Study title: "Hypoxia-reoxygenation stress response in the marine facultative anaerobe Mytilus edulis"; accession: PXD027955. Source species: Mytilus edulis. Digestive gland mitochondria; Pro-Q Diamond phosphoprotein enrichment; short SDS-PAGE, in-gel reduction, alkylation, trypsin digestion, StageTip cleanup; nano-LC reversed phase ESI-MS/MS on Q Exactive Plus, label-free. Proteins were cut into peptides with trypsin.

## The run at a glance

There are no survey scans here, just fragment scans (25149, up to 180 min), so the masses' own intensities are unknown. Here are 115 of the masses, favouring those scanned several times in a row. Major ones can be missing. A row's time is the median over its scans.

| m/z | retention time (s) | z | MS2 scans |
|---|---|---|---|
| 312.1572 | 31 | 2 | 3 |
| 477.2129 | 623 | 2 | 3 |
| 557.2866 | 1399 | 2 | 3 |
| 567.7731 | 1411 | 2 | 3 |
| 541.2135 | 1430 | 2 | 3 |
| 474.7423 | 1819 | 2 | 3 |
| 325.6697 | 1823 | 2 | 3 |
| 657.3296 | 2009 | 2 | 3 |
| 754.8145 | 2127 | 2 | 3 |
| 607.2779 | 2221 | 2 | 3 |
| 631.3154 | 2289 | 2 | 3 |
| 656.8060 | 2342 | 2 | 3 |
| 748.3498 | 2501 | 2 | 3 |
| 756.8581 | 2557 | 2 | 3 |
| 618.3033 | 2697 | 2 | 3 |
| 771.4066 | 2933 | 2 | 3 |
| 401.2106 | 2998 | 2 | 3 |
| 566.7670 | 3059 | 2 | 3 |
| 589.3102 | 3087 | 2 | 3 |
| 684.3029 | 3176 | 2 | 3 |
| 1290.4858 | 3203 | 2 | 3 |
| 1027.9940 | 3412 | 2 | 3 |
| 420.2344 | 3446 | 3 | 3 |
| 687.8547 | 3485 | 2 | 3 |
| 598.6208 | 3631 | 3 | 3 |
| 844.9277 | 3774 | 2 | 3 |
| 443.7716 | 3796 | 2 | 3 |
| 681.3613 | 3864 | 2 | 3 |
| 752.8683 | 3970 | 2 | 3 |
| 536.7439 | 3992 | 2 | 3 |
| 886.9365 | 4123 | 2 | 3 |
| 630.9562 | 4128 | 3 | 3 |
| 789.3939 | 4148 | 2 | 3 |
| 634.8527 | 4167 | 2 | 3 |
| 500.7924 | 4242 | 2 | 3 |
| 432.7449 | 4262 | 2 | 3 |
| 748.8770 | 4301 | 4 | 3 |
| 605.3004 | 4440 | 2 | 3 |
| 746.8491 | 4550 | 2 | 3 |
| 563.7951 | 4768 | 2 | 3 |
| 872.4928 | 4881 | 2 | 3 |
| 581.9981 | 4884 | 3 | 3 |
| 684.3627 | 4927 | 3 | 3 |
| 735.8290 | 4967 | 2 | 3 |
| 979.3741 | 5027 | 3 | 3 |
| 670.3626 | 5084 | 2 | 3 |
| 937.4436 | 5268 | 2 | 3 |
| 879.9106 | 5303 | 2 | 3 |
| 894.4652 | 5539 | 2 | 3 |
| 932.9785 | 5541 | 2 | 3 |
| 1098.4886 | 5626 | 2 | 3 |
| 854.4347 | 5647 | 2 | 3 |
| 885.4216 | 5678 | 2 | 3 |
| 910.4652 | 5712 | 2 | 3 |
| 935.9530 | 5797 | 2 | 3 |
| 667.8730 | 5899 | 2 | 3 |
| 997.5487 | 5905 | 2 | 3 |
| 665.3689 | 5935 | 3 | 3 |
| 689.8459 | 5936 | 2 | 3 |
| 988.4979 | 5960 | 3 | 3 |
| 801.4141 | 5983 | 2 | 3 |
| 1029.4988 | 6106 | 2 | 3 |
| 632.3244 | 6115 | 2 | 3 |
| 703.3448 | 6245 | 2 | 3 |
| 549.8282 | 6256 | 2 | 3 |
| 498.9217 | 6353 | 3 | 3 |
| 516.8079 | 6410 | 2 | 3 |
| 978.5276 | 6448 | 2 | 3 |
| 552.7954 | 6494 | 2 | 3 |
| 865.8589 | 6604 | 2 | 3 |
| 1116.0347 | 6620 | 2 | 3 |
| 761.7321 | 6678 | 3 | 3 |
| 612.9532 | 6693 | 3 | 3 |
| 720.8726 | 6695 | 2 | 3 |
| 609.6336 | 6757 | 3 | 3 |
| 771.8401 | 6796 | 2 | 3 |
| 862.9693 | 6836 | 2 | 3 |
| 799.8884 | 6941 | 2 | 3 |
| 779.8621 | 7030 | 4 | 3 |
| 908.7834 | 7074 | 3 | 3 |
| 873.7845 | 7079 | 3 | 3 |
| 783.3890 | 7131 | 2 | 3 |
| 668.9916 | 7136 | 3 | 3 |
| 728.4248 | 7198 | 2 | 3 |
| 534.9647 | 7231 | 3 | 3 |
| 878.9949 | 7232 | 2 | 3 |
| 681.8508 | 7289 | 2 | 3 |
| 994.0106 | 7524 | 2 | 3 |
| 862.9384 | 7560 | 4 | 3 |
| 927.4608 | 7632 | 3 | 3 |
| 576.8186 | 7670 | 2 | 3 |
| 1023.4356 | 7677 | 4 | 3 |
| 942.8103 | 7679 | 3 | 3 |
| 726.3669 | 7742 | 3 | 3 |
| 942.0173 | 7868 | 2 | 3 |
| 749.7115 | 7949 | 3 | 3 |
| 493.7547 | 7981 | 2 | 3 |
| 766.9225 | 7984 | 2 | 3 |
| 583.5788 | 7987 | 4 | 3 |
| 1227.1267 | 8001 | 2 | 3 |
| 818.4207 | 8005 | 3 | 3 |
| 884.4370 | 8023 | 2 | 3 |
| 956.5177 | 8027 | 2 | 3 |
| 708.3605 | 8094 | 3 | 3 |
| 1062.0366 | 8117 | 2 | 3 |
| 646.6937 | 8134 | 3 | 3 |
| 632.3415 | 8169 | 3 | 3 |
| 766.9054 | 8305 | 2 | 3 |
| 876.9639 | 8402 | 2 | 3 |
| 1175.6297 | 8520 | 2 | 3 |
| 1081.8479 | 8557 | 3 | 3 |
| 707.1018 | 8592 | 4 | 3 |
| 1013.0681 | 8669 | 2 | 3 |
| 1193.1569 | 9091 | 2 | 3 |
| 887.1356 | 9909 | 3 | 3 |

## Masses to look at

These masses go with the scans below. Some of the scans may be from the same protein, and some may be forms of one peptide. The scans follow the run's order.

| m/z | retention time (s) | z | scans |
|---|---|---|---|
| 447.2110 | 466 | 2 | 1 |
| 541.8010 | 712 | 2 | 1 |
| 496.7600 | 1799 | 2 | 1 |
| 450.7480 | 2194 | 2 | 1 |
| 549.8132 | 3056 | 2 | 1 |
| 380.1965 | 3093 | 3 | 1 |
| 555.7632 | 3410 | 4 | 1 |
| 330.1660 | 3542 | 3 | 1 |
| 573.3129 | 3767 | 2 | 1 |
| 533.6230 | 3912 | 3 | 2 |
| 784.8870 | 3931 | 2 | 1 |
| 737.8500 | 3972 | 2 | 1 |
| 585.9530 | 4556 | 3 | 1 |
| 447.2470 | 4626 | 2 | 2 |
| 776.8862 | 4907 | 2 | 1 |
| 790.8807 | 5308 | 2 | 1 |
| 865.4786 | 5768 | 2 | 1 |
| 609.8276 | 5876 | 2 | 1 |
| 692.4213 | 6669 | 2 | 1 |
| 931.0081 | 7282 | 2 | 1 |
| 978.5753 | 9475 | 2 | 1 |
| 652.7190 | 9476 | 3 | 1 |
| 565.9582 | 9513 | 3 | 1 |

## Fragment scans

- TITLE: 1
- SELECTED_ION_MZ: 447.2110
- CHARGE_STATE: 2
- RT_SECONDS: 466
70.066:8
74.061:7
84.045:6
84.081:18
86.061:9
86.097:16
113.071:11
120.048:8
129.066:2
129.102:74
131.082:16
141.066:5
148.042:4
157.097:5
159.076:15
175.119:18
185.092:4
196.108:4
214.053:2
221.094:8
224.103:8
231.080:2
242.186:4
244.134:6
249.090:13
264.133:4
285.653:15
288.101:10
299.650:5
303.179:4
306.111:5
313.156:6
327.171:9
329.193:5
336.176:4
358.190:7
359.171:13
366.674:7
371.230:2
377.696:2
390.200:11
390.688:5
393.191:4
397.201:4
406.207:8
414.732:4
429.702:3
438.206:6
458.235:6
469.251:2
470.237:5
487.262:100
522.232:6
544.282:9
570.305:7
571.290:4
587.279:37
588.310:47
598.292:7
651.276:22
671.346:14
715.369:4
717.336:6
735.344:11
Peak labels:
* 70.066 = immonium P
* 74.061 = immonium T
* 84.045 = immonium Q-NH3
* 131.082 = a2
* 141.066 = b2-H2O
* 157.097 = PS-CO internal
* 159.076 = b2
* 175.119 = y1
* 185.092 = PS internal
* 221.094 = TM(ox)-CO internal
* 231.080 = TM(ox)-H2O internal
* 244.134 = y4^2
* 249.090 = TM(ox) internal
* 285.653 = y5-H2O^2
* 288.101 = b3-H2O
* 303.179 = y2
* 306.111 = b3
* 359.171 = y6-H2O^2
* 438.206 = parent-H2O^2
* 469.251 = y4-H2O
* 470.237 = y4-NH3
* 487.262 = y4
* 588.310 = y5
* 671.346 = y6-CH4SO
* 717.336 = y6-H2O
* 735.344 = y6
Ranking:
1. GTM(ox)TPSQR (very strong, 99%)
Source protein: RP-L10Ae (MEDL_15486, A0A8S3R1D1)

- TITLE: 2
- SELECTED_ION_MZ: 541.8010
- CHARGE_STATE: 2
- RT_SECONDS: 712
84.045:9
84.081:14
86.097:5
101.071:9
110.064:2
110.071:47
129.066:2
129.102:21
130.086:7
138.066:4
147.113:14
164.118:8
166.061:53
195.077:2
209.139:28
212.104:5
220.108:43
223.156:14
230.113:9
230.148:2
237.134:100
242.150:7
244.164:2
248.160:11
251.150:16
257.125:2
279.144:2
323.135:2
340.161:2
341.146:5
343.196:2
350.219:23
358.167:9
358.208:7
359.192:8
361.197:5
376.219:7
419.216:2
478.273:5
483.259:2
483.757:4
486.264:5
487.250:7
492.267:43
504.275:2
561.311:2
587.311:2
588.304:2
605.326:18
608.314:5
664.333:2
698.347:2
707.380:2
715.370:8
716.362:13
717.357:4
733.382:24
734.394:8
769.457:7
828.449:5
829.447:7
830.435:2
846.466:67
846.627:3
Peak labels:
* 84.045 = immonium Q-NH3
* 84.081 = immonium K-NH3
* 86.097 = immonium L/I
* 101.071 = immonium Q
* 110.071 = immonium H
* 129.102 = y1-H2O
* 130.086 = y1-NH3
* 147.113 = y1
* 209.139 = a2
* 212.104 = QT-H2O internal
* 223.156 = HL-CO internal
* 230.113 = QT internal
* 230.148 = y2-H2O
* 237.134 = b2
* 242.150 = LQ internal
* 248.160 = y2
* 251.150 = HL internal
* 257.125 = QQ internal
* 343.196 = LQT internal
* 350.219 = b3
* 358.208 = y3-H2O
* 359.192 = y3-NH3
* 376.219 = y3
* 478.273 = b4
* 483.259 = y8-H2O^2
* 483.757 = y8-NH3^2
* 486.264 = y4-H2O
* 487.250 = y4-NH3
* 492.267 = y8^2
* 504.275 = y4
* 561.311 = b5-H2O
* 587.311 = y5-H2O
* 588.304 = y5-NH3
* 605.326 = y5
* 707.380 = b6
* 715.370 = y6-H2O
* 716.362 = y6-NH3
* 733.382 = y6
* 828.449 = y7-H2O
* 829.447 = y7-NH3
* 846.466 = y7
Ranking:
1. VHLQTQQTK (very strong, 99%)
Source protein: Protein HID1,Mitochondrial dicarboxylate carrier,Mitochondrial dicarboxylate transporter (MEDL_43904, A0A8S3TBQ1)

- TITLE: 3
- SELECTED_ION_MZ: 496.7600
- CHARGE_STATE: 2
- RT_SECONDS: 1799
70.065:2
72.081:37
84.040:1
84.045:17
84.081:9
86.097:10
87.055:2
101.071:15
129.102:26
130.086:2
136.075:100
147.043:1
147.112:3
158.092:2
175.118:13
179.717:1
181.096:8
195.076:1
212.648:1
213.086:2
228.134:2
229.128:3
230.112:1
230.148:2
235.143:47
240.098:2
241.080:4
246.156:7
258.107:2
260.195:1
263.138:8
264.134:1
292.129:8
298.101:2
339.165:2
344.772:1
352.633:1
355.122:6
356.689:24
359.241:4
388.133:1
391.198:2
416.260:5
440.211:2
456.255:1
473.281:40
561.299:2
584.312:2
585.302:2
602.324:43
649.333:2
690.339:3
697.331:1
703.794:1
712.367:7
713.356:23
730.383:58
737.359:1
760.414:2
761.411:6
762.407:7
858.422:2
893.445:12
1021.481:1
Peak labels:
* 72.081 = immonium V
* 84.045 = immonium E-H2O
* 86.097 = immonium L/I
* 101.071 = immonium Q
* 136.075 = immonium Y
* 158.092 = y1-NH3
* 175.118 = y1
* 228.134 = GGL internal
* 229.128 = y2-NH3
* 230.112 = QE-CO internal
* 235.143 = a2
* 240.098 = QE-H2O internal
* 246.156 = y2
* 258.107 = QE internal
* 263.138 = b2
* 264.134 = YQ-CO internal
* 292.129 = YQ internal
* 356.689 = y7-H2O^2
* 359.241 = y3
* 391.198 = b3
* 416.260 = y4
* 456.255 = y5-NH3
* 473.281 = y5
* 584.312 = y6-H2O
* 585.302 = y6-NH3
* 602.324 = y6
* 712.367 = y7-H2O
* 713.356 = y7-NH3
* 730.383 = y7
* 893.445 = y8
Ranking:
1. VYQEGGLAR (very strong, 99%)
Source protein: Protein HID1,Mitochondrial dicarboxylate carrier,Mitochondrial dicarboxylate transporter (MEDL_43904, A0A8S3TBQ1)

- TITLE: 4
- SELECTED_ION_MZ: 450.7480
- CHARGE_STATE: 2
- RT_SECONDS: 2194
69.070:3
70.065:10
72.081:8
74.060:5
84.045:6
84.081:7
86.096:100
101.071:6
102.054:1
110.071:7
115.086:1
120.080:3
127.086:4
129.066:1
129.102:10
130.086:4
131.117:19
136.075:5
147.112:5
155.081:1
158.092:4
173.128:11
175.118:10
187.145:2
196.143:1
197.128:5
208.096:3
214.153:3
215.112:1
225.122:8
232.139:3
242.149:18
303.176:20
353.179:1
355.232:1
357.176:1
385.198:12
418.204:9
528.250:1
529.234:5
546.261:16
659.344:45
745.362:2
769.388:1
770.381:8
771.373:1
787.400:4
Peak labels:
* 84.045 = immonium Q-NH3
* 86.096 = immonium L/I
* 101.071 = a1
* 158.092 = y1-NH3
* 175.118 = y1
* 214.153 = a2
* 225.122 = b2-NH3
* 242.149 = b2
* 303.176 = y2
* 355.232 = b3
* 357.176 = IDQ internal
* 528.250 = y4-H2O
* 529.234 = y4-NH3
* 546.261 = y4
* 659.344 = y5
Ranking:
1. QIIDQQR (very weak, 25%)
2. IQIDQQR (very weak, 5%)
These differ by one swap of neighbours.
Source protein: Uncharacterized protein (MEDL_31729, A0A8S3SEJ8), if the peptide is right

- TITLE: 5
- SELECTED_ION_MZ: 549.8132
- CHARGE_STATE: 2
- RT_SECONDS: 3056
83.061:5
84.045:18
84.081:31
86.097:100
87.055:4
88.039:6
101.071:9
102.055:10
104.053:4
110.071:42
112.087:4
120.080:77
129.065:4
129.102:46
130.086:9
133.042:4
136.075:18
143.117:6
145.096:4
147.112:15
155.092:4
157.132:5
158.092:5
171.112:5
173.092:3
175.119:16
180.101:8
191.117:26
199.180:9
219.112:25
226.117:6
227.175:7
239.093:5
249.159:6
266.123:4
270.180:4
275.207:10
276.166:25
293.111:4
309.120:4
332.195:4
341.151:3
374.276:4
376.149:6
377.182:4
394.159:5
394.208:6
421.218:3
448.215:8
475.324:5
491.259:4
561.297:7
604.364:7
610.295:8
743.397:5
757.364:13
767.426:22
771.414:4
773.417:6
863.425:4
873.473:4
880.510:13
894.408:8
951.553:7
Peak labels:
* 84.045 = immonium E-H2O
* 84.081 = immonium K-NH3
* 86.097 = immonium L/I
* 102.055 = immonium E
* 120.080 = immonium F
* 129.102 = y1-H2O
* 130.086 = y1-NH3
* 136.075 = immonium Y
* 147.112 = y1
* 191.117 = a2
* 219.112 = b2
* 275.207 = y2
* 293.111 = YE internal
* 332.195 = b3
* 374.276 = y3
* 376.149 = YET-H2O internal
* 394.159 = YET internal
* 475.324 = y4
* 604.364 = y5
* 767.426 = y6
* 880.510 = y7
* 951.553 = y8
Ranking:
1. FAIYETVKK (very strong, 99%)
Source protein: Protein HID1,Mitochondrial dicarboxylate carrier,Mitochondrial dicarboxylate transporter (MEDL_43904, A0A8S3TBQ1)

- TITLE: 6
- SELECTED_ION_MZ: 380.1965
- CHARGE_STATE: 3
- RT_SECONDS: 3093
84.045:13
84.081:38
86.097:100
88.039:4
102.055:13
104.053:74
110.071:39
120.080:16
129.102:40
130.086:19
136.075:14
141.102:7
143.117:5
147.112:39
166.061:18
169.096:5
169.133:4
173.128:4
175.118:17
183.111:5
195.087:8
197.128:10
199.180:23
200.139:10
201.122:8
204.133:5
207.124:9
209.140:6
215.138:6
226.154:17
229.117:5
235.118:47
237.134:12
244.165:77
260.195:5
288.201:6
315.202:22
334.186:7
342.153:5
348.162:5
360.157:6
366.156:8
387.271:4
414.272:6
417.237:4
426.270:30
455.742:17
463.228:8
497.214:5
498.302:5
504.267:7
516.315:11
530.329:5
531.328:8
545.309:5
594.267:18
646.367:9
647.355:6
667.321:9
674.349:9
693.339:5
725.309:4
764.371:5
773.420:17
Peak labels:
* 84.045 = immonium E-H2O
* 84.081 = immonium K-NH3
* 102.055 = immonium E
* 104.053 = immonium M
* 110.071 = immonium H
* 129.102 = y1-H2O
* 130.086 = y1-NH3
* 147.112 = y1
* 226.154 = y2-H2O
* 244.165 = y2
* 315.202 = y3
* 334.186 = PHV internal
* 360.157 = VEM internal
* 366.156 = b3
* 414.272 = y4
* 455.742 = y8^2
* 463.228 = PHVE internal
* 497.214 = HVEM internal
* 504.267 = y9^2
* 545.309 = y5
* 594.267 = b5
* 674.349 = y6
* 693.339 = PHVEMV internal
* 725.309 = b6
* 773.420 = y7
Ranking:
1. MPHVEMVAPK (very strong, 99%)
Source protein: DYNC1I (MEDL_37936, A0A8S3T6Y6)

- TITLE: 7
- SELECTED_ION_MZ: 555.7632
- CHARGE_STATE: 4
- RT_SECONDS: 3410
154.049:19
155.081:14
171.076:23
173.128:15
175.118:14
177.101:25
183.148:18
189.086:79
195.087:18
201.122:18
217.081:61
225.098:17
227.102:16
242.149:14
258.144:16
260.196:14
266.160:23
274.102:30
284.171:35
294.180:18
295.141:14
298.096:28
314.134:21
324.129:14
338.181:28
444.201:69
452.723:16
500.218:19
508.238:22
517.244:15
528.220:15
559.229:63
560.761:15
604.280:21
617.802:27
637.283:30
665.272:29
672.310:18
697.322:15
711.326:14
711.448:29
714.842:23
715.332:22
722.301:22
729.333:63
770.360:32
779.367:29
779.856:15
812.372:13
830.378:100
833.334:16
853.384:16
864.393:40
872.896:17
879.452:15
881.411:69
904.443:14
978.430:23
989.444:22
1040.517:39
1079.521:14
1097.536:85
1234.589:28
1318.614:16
Peak labels:
* 155.081 = GP internal
* 173.128 = IS-CO internal
* 189.086 = SE-CO internal
* 195.087 = GH internal
* 201.122 = IS internal
* 217.081 = SE internal
* 242.149 = b3
* 258.144 = GIS internal
* 266.160 = y2-H2O
* 274.102 = SEG internal
* 284.171 = y2
* 298.096 = C(cam)H internal
* 324.129 = EGH internal
* 444.201 = y3
* 559.229 = y4
* 617.802 = y11^2
* 672.310 = y5
* 711.326 = y6-H2O
* 714.842 = y13^2
* 729.333 = y6
* 770.360 = y14-H2O^2
* 779.367 = y14^2
* 812.372 = y7-H2O
* 830.378 = y7
* 872.896 = y16-NH3^2
* 881.411 = y16^2
* 989.444 = y18^2
* 1040.517 = y9
* 1079.521 = y10-H2O
* 1097.536 = y10
* 1234.589 = y11
Ranking:
1. AGISEGFEGHHGPITGIDC(cam)HK as its M+1 isotope (very strong, 99%)
Source protein: DYNC1I (MEDL_37936, A0A8S3T6Y6)

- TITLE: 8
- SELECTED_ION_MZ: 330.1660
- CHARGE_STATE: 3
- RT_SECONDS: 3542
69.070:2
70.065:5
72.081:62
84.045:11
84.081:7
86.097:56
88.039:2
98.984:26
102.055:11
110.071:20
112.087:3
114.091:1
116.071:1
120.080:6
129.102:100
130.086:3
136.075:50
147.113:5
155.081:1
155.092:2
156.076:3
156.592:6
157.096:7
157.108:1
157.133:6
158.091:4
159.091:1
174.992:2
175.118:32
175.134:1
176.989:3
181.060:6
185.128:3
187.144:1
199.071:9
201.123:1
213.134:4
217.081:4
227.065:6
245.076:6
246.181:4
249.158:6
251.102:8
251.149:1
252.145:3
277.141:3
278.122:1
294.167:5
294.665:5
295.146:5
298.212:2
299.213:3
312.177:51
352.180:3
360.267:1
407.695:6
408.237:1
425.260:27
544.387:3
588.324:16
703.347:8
Peak labels:
* 72.081 = immonium V
* 84.045 = immonium E-H2O
* 86.097 = immonium L/I
* 88.039 = immonium D
* 102.055 = immonium E
* 110.071 = immonium H
* 112.087 = immonium R-NH3
* 129.102 = a2
* 136.075 = immonium Y
* 156.592 = y2^2
* 157.096 = b2
* 157.108 = y1-H2O
* 158.091 = y1-NH3
* 175.118 = y1
* 213.134 = y3^2
* 217.081 = ED-CO internal
* 227.065 = ED-H2O internal
* 245.076 = ED internal
* 251.149 = IH internal
* 294.167 = y2-H2O
* 294.665 = y4^2
* 312.177 = y2
* 352.180 = y5^2
* 408.237 = y3-NH3
* 425.260 = y3
* 588.324 = y4
* 703.347 = y5
Ranking:
1. GVEDYIHR (very strong, 99%)
Source protein: RNA helicase (MEDL_34609, A0A8S3SL76)

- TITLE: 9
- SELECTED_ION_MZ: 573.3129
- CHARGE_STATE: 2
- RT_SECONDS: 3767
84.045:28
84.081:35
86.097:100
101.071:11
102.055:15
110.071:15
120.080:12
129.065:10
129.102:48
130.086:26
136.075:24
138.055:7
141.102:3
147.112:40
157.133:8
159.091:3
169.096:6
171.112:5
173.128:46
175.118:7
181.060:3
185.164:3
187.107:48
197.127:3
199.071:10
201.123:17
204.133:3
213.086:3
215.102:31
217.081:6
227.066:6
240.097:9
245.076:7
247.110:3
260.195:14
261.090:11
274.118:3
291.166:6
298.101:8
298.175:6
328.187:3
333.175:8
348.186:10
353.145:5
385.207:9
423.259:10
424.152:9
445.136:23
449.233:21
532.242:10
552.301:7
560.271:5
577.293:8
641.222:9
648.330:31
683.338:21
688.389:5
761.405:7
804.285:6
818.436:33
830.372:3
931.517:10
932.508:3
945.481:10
Peak labels:
* 84.045 = immonium Q-NH3
* 84.081 = immonium K-NH3
* 86.097 = immonium L/I
* 101.071 = immonium Q
* 129.102 = y1-H2O
* 130.086 = y1-NH3
* 147.112 = y1
* 171.112 = IG internal
* 187.107 = a2
* 204.133 = y2
* 215.102 = b2
* 291.166 = y3
* 328.187 = b3
* 348.186 = y4
* 385.207 = b4
* 449.233 = y5
* 560.271 = y6-NH3
* 577.293 = y6
* 648.330 = y7
* 761.405 = y8
* 818.436 = y9
* 931.517 = y10
Ranking:
1. DVIGIAQTGSGK (very strong, 99%)
Source protein: RNA helicase (MEDL_34609, A0A8S3SL76)

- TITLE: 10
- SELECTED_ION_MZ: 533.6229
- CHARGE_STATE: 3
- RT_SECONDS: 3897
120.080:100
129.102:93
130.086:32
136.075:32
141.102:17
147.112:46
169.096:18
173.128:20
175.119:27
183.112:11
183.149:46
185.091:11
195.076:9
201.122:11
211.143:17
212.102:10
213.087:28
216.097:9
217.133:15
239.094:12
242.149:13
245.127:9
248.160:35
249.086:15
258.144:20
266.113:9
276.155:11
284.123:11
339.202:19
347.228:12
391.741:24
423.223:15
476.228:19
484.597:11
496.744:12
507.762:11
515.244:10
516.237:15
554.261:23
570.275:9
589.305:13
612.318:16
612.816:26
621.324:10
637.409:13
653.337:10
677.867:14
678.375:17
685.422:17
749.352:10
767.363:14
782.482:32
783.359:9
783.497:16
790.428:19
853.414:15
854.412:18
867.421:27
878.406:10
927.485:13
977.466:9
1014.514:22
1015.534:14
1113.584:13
Peak labels:
* 120.080 = immonium F
* 129.102 = y1-H2O
* 130.086 = y1-NH3
* 147.112 = y1
* 217.133 = a2
* 245.127 = b2
* 248.160 = y2
* 339.202 = PIQ internal
* 347.228 = y3
* 484.597 = y13^3
* 507.762 = y9^2
* 570.275 = b10^2
* 612.318 = y11-H2O^2
* 612.816 = y11-NH3^2
* 621.324 = y11^2
* 677.867 = y12^2
* 678.375 = y12^2 iso1
* 790.428 = y7
* 927.485 = y8
* 1014.514 = y9
* 1113.584 = y10
Ranking:
1. FPIQVSHNESLVTK (very strong, 99%)
Source protein: RP-L10Ae (MEDL_15486, A0A8S3R1D1)

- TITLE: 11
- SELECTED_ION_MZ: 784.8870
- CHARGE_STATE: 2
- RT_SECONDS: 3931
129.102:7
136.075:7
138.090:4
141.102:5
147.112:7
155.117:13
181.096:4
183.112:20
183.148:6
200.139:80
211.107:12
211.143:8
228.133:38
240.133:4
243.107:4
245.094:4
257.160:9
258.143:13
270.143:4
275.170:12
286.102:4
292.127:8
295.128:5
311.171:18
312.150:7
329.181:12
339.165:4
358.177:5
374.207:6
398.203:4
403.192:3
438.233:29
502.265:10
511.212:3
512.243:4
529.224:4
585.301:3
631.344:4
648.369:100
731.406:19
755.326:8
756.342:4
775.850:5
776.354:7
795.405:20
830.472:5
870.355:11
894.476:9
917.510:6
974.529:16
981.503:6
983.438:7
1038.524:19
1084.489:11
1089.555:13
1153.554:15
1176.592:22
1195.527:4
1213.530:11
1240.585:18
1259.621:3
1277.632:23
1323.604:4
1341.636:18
Peak labels:
* 129.102 = y1-H2O
* 136.075 = immonium Y
* 147.112 = y1
* 183.148 = PL-CO internal
* 200.139 = a2
* 211.107 = b2-NH3
* 211.143 = PL internal
* 228.133 = b2
* 245.094 = M(ox)P internal
* 257.160 = y2-H2O
* 258.143 = y2-NH3
* 275.170 = y2
* 292.127 = YQ internal
* 311.171 = b3-H2O
* 329.181 = b3
* 358.177 = M(ox)PL internal
* 374.207 = PLY internal
* 398.203 = b4-H2O
* 438.233 = y3
* 502.265 = PLYQ internal
* 631.344 = y5-NH3
* 648.369 = y5
* 731.406 = y6-CH4SO
* 795.405 = y6
* 830.472 = y7-CH4SO
* 894.476 = y7
* 917.510 = y8-CH4SO
* 974.529 = y9-CH4SO
* 981.503 = y8
* 1038.524 = y9
* 1089.555 = y10-CH4SO
* 1153.554 = y10
* 1176.592 = y11-CH4SO
* 1240.585 = y11
* 1277.632 = y12-CH4SO
* 1341.636 = y12
Ranking:
1. NLTSDGSVM(ox)PLYQK (very strong, 99%)
Source protein: Protein HID1,Mitochondrial dicarboxylate carrier,Mitochondrial dicarboxylate transporter (MEDL_43904, A0A8S3TBQ1)

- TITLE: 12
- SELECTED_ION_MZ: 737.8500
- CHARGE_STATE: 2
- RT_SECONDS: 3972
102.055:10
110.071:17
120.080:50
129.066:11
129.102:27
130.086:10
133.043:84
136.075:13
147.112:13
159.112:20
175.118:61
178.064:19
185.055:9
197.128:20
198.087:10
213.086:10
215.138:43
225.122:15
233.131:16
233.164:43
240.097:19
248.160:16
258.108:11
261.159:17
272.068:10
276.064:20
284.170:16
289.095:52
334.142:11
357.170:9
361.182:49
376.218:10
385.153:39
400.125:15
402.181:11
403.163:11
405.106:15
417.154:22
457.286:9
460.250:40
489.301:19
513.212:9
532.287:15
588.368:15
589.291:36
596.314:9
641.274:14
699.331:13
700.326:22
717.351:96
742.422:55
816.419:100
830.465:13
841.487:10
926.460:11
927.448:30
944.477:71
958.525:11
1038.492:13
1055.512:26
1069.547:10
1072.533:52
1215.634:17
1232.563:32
Peak labels:
* 102.055 = a1
* 133.043 = immonium C(cam)
* 175.118 = y1
* 215.138 = a2
* 225.122 = b2-H2O
* 240.097 = QE-H2O internal
* 258.108 = QE internal
* 289.095 = C(cam)Q internal
* 361.182 = y3
* 385.153 = b3-H2O
* 402.181 = LC(cam)Q internal
* 403.163 = b3
* 417.154 = C(cam)QQ internal
* 460.250 = y4
* 513.212 = b4-H2O
* 589.291 = y5
* 641.274 = b5-H2O
* 700.326 = y6-NH3
* 717.351 = y6
* 816.419 = y7
* 926.460 = y8-H2O
* 927.448 = y8-NH3
* 944.477 = y8
* 1055.512 = y9-NH3
* 1072.533 = y9
* 1232.563 = y10
Ranking:
1. ELC(cam)QQVQEVADR (very strong, 99%)
Source protein: RNA helicase (MEDL_34609, A0A8S3SL76)

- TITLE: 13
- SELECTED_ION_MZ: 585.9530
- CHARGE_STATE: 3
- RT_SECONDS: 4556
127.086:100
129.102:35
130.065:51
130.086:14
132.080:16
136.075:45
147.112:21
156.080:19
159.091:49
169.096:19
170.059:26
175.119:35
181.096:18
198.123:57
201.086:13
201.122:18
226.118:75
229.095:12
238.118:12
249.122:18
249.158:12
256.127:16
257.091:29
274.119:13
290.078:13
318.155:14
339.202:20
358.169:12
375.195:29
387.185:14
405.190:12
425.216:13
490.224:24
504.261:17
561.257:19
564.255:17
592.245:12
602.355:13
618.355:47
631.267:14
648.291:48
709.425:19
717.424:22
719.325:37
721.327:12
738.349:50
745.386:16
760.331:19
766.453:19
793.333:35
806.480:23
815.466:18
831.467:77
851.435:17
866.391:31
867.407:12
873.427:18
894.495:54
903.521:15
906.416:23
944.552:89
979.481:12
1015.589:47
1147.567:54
Peak labels:
* 129.102 = y1-H2O
* 130.086 = y1-NH3
* 147.112 = y1
* 159.091 = immonium W
* 274.119 = b2
* 358.169 = y4-NH3
* 375.195 = y4
* 490.224 = y5
* 561.257 = y6
* 631.267 = y7-NH3
* 648.291 = y7
* 719.325 = y8
* 866.391 = y9
* 979.481 = y10
* 1147.567 = y12
Ranking:
1. WSPTHPALFASADGNGK (very strong, 99%)
Source protein: DYNC1I (MEDL_37936, A0A8S3T6Y6)

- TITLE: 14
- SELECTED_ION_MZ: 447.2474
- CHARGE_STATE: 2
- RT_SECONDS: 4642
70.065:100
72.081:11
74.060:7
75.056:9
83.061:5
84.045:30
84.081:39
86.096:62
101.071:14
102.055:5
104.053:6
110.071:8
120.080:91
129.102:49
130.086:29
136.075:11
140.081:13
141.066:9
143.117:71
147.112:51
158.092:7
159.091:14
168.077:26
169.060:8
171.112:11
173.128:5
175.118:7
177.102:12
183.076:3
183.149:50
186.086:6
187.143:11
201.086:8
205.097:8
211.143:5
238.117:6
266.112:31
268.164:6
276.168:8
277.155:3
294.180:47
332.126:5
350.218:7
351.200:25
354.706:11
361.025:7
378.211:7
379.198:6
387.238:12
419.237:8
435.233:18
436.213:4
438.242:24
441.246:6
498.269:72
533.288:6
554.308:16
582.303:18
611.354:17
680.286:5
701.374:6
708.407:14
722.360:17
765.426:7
Peak labels:
* 70.065 = immonium P
* 84.045 = immonium Q-NH3
* 84.081 = immonium K-NH3
* 86.096 = immonium L/I
* 101.071 = a1
* 120.080 = immonium F
* 129.102 = y1-H2O
* 130.086 = y1-NH3
* 143.117 = IG-CO internal
* 147.112 = y1
* 158.092 = a2
* 168.077 = b2-H2O
* 169.060 = b2-NH3
* 171.112 = IG internal
* 177.102 = GF-CO internal
* 183.149 = PI-CO internal
* 186.086 = b2
* 205.097 = GF internal
* 211.143 = PI internal
* 266.112 = b3-NH3
* 268.164 = GPI internal
* 276.168 = y2-H2O
* 277.155 = y2-NH3
* 294.180 = y2
* 354.706 = y6^2
* 378.211 = b4-H2O
* 379.198 = b4-NH3
* 435.233 = b5-H2O
* 436.213 = b5-NH3
* 438.242 = parent-H2O^2
* 441.246 = y3
* 498.269 = y4
* 582.303 = b6-H2O
* 611.354 = y5
* 708.407 = y6
* 765.426 = y7
Ranking:
1. QGPIGFFK (very strong, 99%)
Source protein: Protein HID1,Mitochondrial dicarboxylate carrier,Mitochondrial dicarboxylate transporter (MEDL_43904, A0A8S3TBQ1)

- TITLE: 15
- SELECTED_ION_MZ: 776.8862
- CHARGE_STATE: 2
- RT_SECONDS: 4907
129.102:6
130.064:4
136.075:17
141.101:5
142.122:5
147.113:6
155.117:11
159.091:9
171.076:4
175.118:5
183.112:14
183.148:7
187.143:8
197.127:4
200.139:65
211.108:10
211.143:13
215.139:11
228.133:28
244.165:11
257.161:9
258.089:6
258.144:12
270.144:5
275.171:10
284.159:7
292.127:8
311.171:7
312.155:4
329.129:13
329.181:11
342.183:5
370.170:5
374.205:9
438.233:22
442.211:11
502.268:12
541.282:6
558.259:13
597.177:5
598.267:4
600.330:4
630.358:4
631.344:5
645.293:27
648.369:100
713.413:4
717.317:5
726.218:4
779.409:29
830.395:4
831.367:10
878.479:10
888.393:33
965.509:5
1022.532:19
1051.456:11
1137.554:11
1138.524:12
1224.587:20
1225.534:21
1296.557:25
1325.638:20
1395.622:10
Against scan 11, this peptide measures about 16.00 Da lighter. The peaks in common include that scan's b2, b3, y1, y2, y3 and y5. Shifted by that mass: scan 11's y6 to 779.409, y7 to 878.479, y8 to 965.509, y9 to 1022.532, y10 to 1137.554.
Peak labels:
* 129.102 = y1-H2O
* 136.075 = immonium Y
* 147.113 = y1
* 183.148 = PL-CO internal
* 187.143 = LT-CO internal
* 197.127 = LT-H2O internal
* 200.139 = a2
* 211.108 = b2-NH3
* 211.143 = PL internal
* 215.139 = LT internal
* 228.133 = b2
* 257.161 = y2-H2O
* 258.144 = y2-NH3
* 275.171 = y2
* 292.127 = YQ internal
* 311.171 = b3-H2O
* 312.155 = b3-NH3
* 329.181 = b3
* 342.183 = MPL internal
* 374.205 = PLY internal
* 438.233 = y3
* 502.268 = PLYQ internal
* 631.344 = y5-NH3
* 648.369 = y5
* 779.409 = y6
* 878.479 = y7
* 965.509 = y8
* 1022.532 = y9
* 1137.554 = y10
* 1224.587 = y11
* 1325.638 = y12
Ranking:
1. NLTSDGSVMPLYQK (very strong, 99%)
Source protein: Protein HID1,Mitochondrial dicarboxylate carrier,Mitochondrial dicarboxylate transporter (MEDL_43904, A0A8S3TBQ1)

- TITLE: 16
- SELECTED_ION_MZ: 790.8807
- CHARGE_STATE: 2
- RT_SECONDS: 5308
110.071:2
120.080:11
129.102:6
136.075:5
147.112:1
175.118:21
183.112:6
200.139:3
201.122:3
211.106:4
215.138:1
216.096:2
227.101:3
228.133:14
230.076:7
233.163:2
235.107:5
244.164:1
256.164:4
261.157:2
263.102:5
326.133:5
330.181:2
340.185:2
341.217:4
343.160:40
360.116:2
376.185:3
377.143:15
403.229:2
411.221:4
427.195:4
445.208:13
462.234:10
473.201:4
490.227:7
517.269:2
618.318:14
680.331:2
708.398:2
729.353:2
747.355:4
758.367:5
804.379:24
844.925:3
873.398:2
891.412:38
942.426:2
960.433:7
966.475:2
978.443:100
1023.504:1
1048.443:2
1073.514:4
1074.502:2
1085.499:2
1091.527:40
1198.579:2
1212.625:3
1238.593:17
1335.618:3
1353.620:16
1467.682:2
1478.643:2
Peak labels:
* 120.080 = immonium F
* 175.118 = y1
* 183.112 = LS-H2O internal
* 200.139 = a2
* 201.122 = LS internal
* 211.106 = b2-NH3
* 216.096 = TN internal
* 228.133 = b2
* 230.076 = ND internal
* 233.163 = FL-CO internal
* 235.107 = DF-CO internal
* 261.157 = FL internal
* 263.102 = DF internal
* 326.133 = b3-NH3
* 343.160 = b3
* 376.185 = DFL internal
* 377.143 = NDF internal
* 403.229 = y3
* 462.234 = a4
* 473.201 = b4-NH3
* 490.227 = b4
* 517.269 = y4
* 618.318 = y5
* 729.353 = y6-H2O
* 747.355 = y6
* 804.379 = y7
* 873.398 = y8-H2O
* 891.412 = y8
* 960.433 = y9-H2O
* 978.443 = y9
* 1073.514 = y10-H2O
* 1074.502 = y10-NH3
* 1091.527 = y10
* 1238.593 = y11
* 1335.618 = y12-H2O
* 1353.620 = y12
Ranking:
1. LNDFLSSGETNLDR (very strong, 99%)
Source protein: RNA helicase (MEDL_34609, A0A8S3SL76)

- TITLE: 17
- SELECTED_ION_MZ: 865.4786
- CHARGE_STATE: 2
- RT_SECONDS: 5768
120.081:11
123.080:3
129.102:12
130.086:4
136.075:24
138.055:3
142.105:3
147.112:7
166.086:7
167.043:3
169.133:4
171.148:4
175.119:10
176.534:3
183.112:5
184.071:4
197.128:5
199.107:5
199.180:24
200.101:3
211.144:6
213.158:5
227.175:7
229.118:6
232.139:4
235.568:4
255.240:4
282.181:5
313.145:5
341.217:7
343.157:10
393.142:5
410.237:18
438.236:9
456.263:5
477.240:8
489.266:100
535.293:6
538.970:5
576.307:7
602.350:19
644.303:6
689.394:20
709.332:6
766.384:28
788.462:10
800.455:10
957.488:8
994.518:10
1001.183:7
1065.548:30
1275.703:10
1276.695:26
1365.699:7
Peak labels:
* 129.102 = y1-H2O
* 130.086 = y1-NH3
* 136.075 = immonium Y
* 147.112 = y1
* 199.180 = a2
* 200.101 = AQ internal
* 211.144 = PL internal
* 227.175 = b2
* 282.181 = PLA internal
* 341.217 = b3
* 343.157 = PGST internal
* 410.237 = PLAQ internal
* 438.236 = b4-NH3
* 489.266 = y5
* 602.350 = y6
* 994.518 = y9
* 1065.548 = y10
Ranking:
1. LLNNPLAQTYLPGSTK (very strong, 99%)
Source protein: Protein HID1,Mitochondrial dicarboxylate carrier,Mitochondrial dicarboxylate transporter (MEDL_43904, A0A8S3TBQ1)

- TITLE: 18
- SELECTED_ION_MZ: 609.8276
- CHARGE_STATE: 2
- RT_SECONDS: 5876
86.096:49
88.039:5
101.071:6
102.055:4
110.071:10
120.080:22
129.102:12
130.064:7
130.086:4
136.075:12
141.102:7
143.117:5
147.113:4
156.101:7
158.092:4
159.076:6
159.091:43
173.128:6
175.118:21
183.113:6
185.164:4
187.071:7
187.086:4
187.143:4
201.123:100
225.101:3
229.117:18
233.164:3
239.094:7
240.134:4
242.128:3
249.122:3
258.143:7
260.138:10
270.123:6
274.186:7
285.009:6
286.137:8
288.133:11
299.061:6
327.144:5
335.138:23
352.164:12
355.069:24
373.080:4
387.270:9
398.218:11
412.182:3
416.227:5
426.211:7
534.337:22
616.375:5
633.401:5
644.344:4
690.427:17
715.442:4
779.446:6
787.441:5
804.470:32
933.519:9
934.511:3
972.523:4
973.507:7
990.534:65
Peak labels:
* 86.096 = immonium L/I
* 88.039 = a1
* 102.055 = immonium E
* 120.080 = immonium F
* 158.092 = y1-NH3
* 159.076 = GE-CO internal
* 175.118 = y1
* 187.071 = GE internal
* 201.123 = a2
* 229.117 = b2
* 258.143 = a3
* 274.186 = y2
* 286.137 = b3
* 387.270 = y3
* 534.337 = y4
* 616.375 = y5-NH3
* 633.401 = y5
* 690.427 = y6
* 787.441 = y7-NH3
* 804.470 = y7
* 933.519 = y8
* 972.523 = y9-H2O
* 973.507 = y9-NH3
* 990.534 = y9
Ranking:
1. DIGENGVFLVR (very strong, 99%)
Source protein: SH3BP2 (MEDL_64307, A0A8S3V4Z8)

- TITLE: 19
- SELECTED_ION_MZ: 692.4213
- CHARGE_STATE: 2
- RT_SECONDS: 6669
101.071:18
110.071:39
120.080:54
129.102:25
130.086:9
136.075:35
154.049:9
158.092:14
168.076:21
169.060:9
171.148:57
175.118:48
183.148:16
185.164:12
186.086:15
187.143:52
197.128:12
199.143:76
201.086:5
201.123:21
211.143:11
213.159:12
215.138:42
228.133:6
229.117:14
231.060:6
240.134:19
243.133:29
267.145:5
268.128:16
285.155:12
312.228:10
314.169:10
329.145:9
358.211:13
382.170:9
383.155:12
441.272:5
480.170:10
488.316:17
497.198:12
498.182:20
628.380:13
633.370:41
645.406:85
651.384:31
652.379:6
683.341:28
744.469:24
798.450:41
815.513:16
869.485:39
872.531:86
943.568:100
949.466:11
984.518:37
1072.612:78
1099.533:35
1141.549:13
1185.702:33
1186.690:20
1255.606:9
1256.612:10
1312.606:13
Peak labels:
* 120.080 = immonium F
* 158.092 = y1-NH3
* 171.148 = a2
* 175.118 = y1
* 183.148 = PI-CO internal
* 185.164 = VI-CO internal
* 197.128 = VP internal
* 199.143 = b2
* 201.086 = EA internal
* 211.143 = PI internal
* 213.159 = VI internal
* 215.138 = IE-CO internal
* 228.133 = GAV internal
* 243.133 = IE internal
* 312.228 = b3
* 314.169 = IEA internal
* 329.145 = EAGA internal
* 358.211 = PIF internal
* 441.272 = b4
* 628.380 = y5-NH3
* 645.406 = y5
* 744.469 = y6
* 815.513 = y7
* 872.531 = y8
* 943.568 = y9
* 1072.612 = y10
* 1185.702 = y11
Ranking:
1. VVIEAGAVPIFIR (very strong, 99%)
Source protein: Importin subunit alpha (MEDL_35633, A0A8S3SQD9)

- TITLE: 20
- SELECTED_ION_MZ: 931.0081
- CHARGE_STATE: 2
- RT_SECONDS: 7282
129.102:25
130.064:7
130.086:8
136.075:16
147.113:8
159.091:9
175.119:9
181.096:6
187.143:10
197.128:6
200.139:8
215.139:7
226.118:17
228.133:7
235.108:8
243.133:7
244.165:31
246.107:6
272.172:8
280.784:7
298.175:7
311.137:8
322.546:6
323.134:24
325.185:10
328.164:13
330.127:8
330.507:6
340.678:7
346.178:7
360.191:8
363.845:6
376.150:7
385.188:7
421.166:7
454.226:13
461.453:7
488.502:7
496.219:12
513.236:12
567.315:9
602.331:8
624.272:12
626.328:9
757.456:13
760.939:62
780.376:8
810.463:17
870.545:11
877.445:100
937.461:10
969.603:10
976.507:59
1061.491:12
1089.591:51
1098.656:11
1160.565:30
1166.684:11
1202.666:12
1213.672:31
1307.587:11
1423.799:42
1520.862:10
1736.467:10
Peak labels:
* 175.119 = y1
* 272.172 = y2
* 323.134 = b3-H2O
* 421.166 = b4-NH3
* 757.456 = y7
* 760.939 = y14^2
* 870.545 = y8
* 969.603 = y9
* 1098.656 = y10
* 1213.672 = y11
* 1423.799 = y13
* 1520.862 = y14
Ranking:
1. EPNPPIDEVITTGIIPR (very strong, 99%)
Source protein: Importin subunit alpha (MEDL_35633, A0A8S3SQD9)

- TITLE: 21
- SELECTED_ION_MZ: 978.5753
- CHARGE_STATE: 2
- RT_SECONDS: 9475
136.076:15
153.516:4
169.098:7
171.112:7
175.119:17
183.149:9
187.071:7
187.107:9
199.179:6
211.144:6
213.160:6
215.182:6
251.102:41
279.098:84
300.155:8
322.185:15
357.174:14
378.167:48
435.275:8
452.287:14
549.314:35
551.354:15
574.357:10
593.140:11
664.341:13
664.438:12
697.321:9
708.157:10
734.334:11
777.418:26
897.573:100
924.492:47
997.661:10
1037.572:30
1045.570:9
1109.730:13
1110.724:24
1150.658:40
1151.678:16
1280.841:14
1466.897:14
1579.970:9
Peak labels:
* 136.076 = immonium Y
* 251.102 = a2
* 279.098 = b2
* 300.155 = LGE internal
* 357.174 = LGEG internal
* 378.167 = b3
* 452.287 = PLLQ internal
* 551.354 = PLLQV internal
* 574.357 = y5
* 664.438 = PLLQVL internal
* 734.334 = b7
* 897.573 = y8
* 1109.730 = y10
Ranking:
1. DYVLGEGILVPLLQVLSK (strong, 90%)
Source protein: Importin subunit alpha (MEDL_35633, A0A8S3SQD9)

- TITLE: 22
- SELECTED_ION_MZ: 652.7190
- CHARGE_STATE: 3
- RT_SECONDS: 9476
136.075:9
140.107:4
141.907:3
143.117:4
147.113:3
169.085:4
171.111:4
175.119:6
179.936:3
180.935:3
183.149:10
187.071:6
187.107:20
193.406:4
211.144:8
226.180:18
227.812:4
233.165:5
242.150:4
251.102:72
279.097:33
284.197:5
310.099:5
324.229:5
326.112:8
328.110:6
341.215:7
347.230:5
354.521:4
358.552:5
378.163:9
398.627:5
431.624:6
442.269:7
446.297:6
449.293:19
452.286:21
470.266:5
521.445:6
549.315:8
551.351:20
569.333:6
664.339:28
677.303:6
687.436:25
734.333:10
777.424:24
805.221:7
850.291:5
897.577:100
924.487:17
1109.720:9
The same neutral mass as scan 21, in a different charge state and at about the same time. Recurring here: scan 21's b2, b3, b7, y8 and y10.
Peak labels:
* 136.075 = immonium Y
* 143.117 = LG-CO internal
* 147.113 = y1
* 171.111 = LG internal
* 183.149 = PL-CO internal
* 187.071 = GE internal
* 211.144 = PL internal
* 242.150 = LQ internal
* 251.102 = a2
* 279.097 = b2
* 284.197 = GIL internal
* 324.229 = PLL internal
* 341.215 = LQV internal
* 347.230 = y3
* 378.163 = b3
* 446.297 = y4
* 449.293 = y8^2
* 452.286 = PLLQ internal
* 551.351 = PLLQV internal
* 677.303 = b6
* 687.436 = y6
* 734.333 = b7
* 897.577 = y8
* 1109.720 = y10
Ranking:
1. DYVLGEGILVPLLQVLSK (very strong, 99%)
Source protein: Importin subunit alpha (MEDL_35633, A0A8S3SQD9)

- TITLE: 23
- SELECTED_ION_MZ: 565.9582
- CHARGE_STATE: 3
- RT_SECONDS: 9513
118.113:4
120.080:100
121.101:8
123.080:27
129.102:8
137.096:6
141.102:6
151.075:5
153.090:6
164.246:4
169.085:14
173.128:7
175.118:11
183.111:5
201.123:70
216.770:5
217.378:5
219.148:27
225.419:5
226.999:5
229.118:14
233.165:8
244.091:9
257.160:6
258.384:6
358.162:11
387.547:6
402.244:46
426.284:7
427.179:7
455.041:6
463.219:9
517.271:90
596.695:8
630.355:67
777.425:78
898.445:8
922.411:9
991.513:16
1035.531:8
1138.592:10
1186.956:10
Peak labels:
* 120.080 = immonium F
* 175.118 = y1
* 201.123 = a2
* 229.118 = b2
* 244.091 = DQ internal
* 257.160 = y2-NH3
* 358.162 = b3
* 402.244 = y3
* 427.179 = b4-H2O
* 463.219 = SLFD internal
* 517.271 = y4
* 630.355 = y5
* 777.425 = y6
* 991.513 = y8
* 1138.592 = y9
Ranking:
1. DLESLFDVFLDQVR (very strong, 99%)
Source protein: Multifunctional protein CAD (MEDL_37908, A0A8S3SSH5)

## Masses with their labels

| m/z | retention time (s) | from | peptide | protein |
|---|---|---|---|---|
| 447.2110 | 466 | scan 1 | GTM(ox)TPSQR | RP-L10Ae (A0A8S3R1D1) |
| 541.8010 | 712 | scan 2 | VHLQTQQTK | Protein HID1,Mitochondrial dicarboxylate carrier,Mitochondrial dicarboxylate transporter (A0A8S3TBQ1) |
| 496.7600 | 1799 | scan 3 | VYQEGGLAR | Protein HID1,Mitochondrial dicarboxylate carrier,Mitochondrial dicarboxylate transporter (A0A8S3TBQ1) |
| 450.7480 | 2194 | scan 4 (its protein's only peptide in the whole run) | QIIDQQR (only a guess) | Uncharacterized protein (A0A8S3SEJ8), if the peptide is right (rests on one peptide) |
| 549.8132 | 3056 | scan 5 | FAIYETVKK | Protein HID1,Mitochondrial dicarboxylate carrier,Mitochondrial dicarboxylate transporter (A0A8S3TBQ1) |
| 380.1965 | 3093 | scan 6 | MPHVEMVAPK | DYNC1I (A0A8S3T6Y6) |
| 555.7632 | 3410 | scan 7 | AGISEGFEGHHGPITGIDC(cam)HK as its M+1 isotope | DYNC1I (A0A8S3T6Y6) |
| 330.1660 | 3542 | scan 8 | GVEDYIHR | RNA helicase (A0A8S3SL76) |
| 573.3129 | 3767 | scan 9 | DVIGIAQTGSGK | RNA helicase (A0A8S3SL76) |
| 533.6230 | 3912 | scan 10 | FPIQVSHNESLVTK | RP-L10Ae (A0A8S3R1D1) |
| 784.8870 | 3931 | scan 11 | NLTSDGSVM(ox)PLYQK | Protein HID1,Mitochondrial dicarboxylate carrier,Mitochondrial dicarboxylate transporter (A0A8S3TBQ1) |
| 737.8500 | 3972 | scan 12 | ELC(cam)QQVQEVADR | RNA helicase (A0A8S3SL76) |
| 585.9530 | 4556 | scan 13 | WSPTHPALFASADGNGK | DYNC1I (A0A8S3T6Y6) |
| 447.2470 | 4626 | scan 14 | QGPIGFFK | Protein HID1,Mitochondrial dicarboxylate carrier,Mitochondrial dicarboxylate transporter (A0A8S3TBQ1) |
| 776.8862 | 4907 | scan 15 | NLTSDGSVMPLYQK | Protein HID1,Mitochondrial dicarboxylate carrier,Mitochondrial dicarboxylate transporter (A0A8S3TBQ1) |
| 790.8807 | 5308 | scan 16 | LNDFLSSGETNLDR | RNA helicase (A0A8S3SL76) |
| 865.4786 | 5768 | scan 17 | LLNNPLAQTYLPGSTK | Protein HID1,Mitochondrial dicarboxylate carrier,Mitochondrial dicarboxylate transporter (A0A8S3TBQ1) |
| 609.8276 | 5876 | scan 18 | DIGENGVFLVR | SH3BP2 (A0A8S3V4Z8) |
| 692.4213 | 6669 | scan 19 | VVIEAGAVPIFIR | Importin subunit alpha (A0A8S3SQD9) |
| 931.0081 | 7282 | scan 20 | EPNPPIDEVITTGIIPR | Importin subunit alpha (A0A8S3SQD9) |
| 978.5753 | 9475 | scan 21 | DYVLGEGILVPLLQVLSK | Importin subunit alpha (A0A8S3SQD9) |
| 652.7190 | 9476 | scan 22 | DYVLGEGILVPLLQVLSK | Importin subunit alpha (A0A8S3SQD9) |
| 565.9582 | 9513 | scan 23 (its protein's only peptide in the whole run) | DLESLFDVFLDQVR | Multifunctional protein CAD (A0A8S3SSH5) (rests on one peptide) |

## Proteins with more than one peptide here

- Scans 1 and 10: 2 peptides of RP-L10Ae (MEDL_15486, A0A8S3R1D1). These scans cover residues 78-91 and 152-159 of its 161 residues.
- Scans 2, 3, 5, 11, 14, 15 and 17: 6 peptides of Protein HID1,Mitochondrial dicarboxylate carrier,Mitochondrial dicarboxylate transporter (MEDL_43904, A0A8S3TBQ1). These scans cover residues 35-43, 81-103, 152-160, 246-253 and 606-621 of its 1084 residues.
- Scans 6, 7 and 13: 3 peptides of DYNC1I (MEDL_37936, A0A8S3T6Y6). These scans cover residues 203-212, 495-515 and 561-577 of its 672 residues.
- Scans 8, 9, 12 and 16: 4 peptides of RNA helicase (MEDL_34609, A0A8S3SL76). These scans cover residues 299-310, 344-355, 394-407 and 589-596 of its 692 residues.
- Scans 19, 20, 21 and 22: 3 peptides of Importin subunit alpha (MEDL_35633, A0A8S3SQD9). These scans cover residues 113-129, 163-175 and 204-221 of its 536 residues.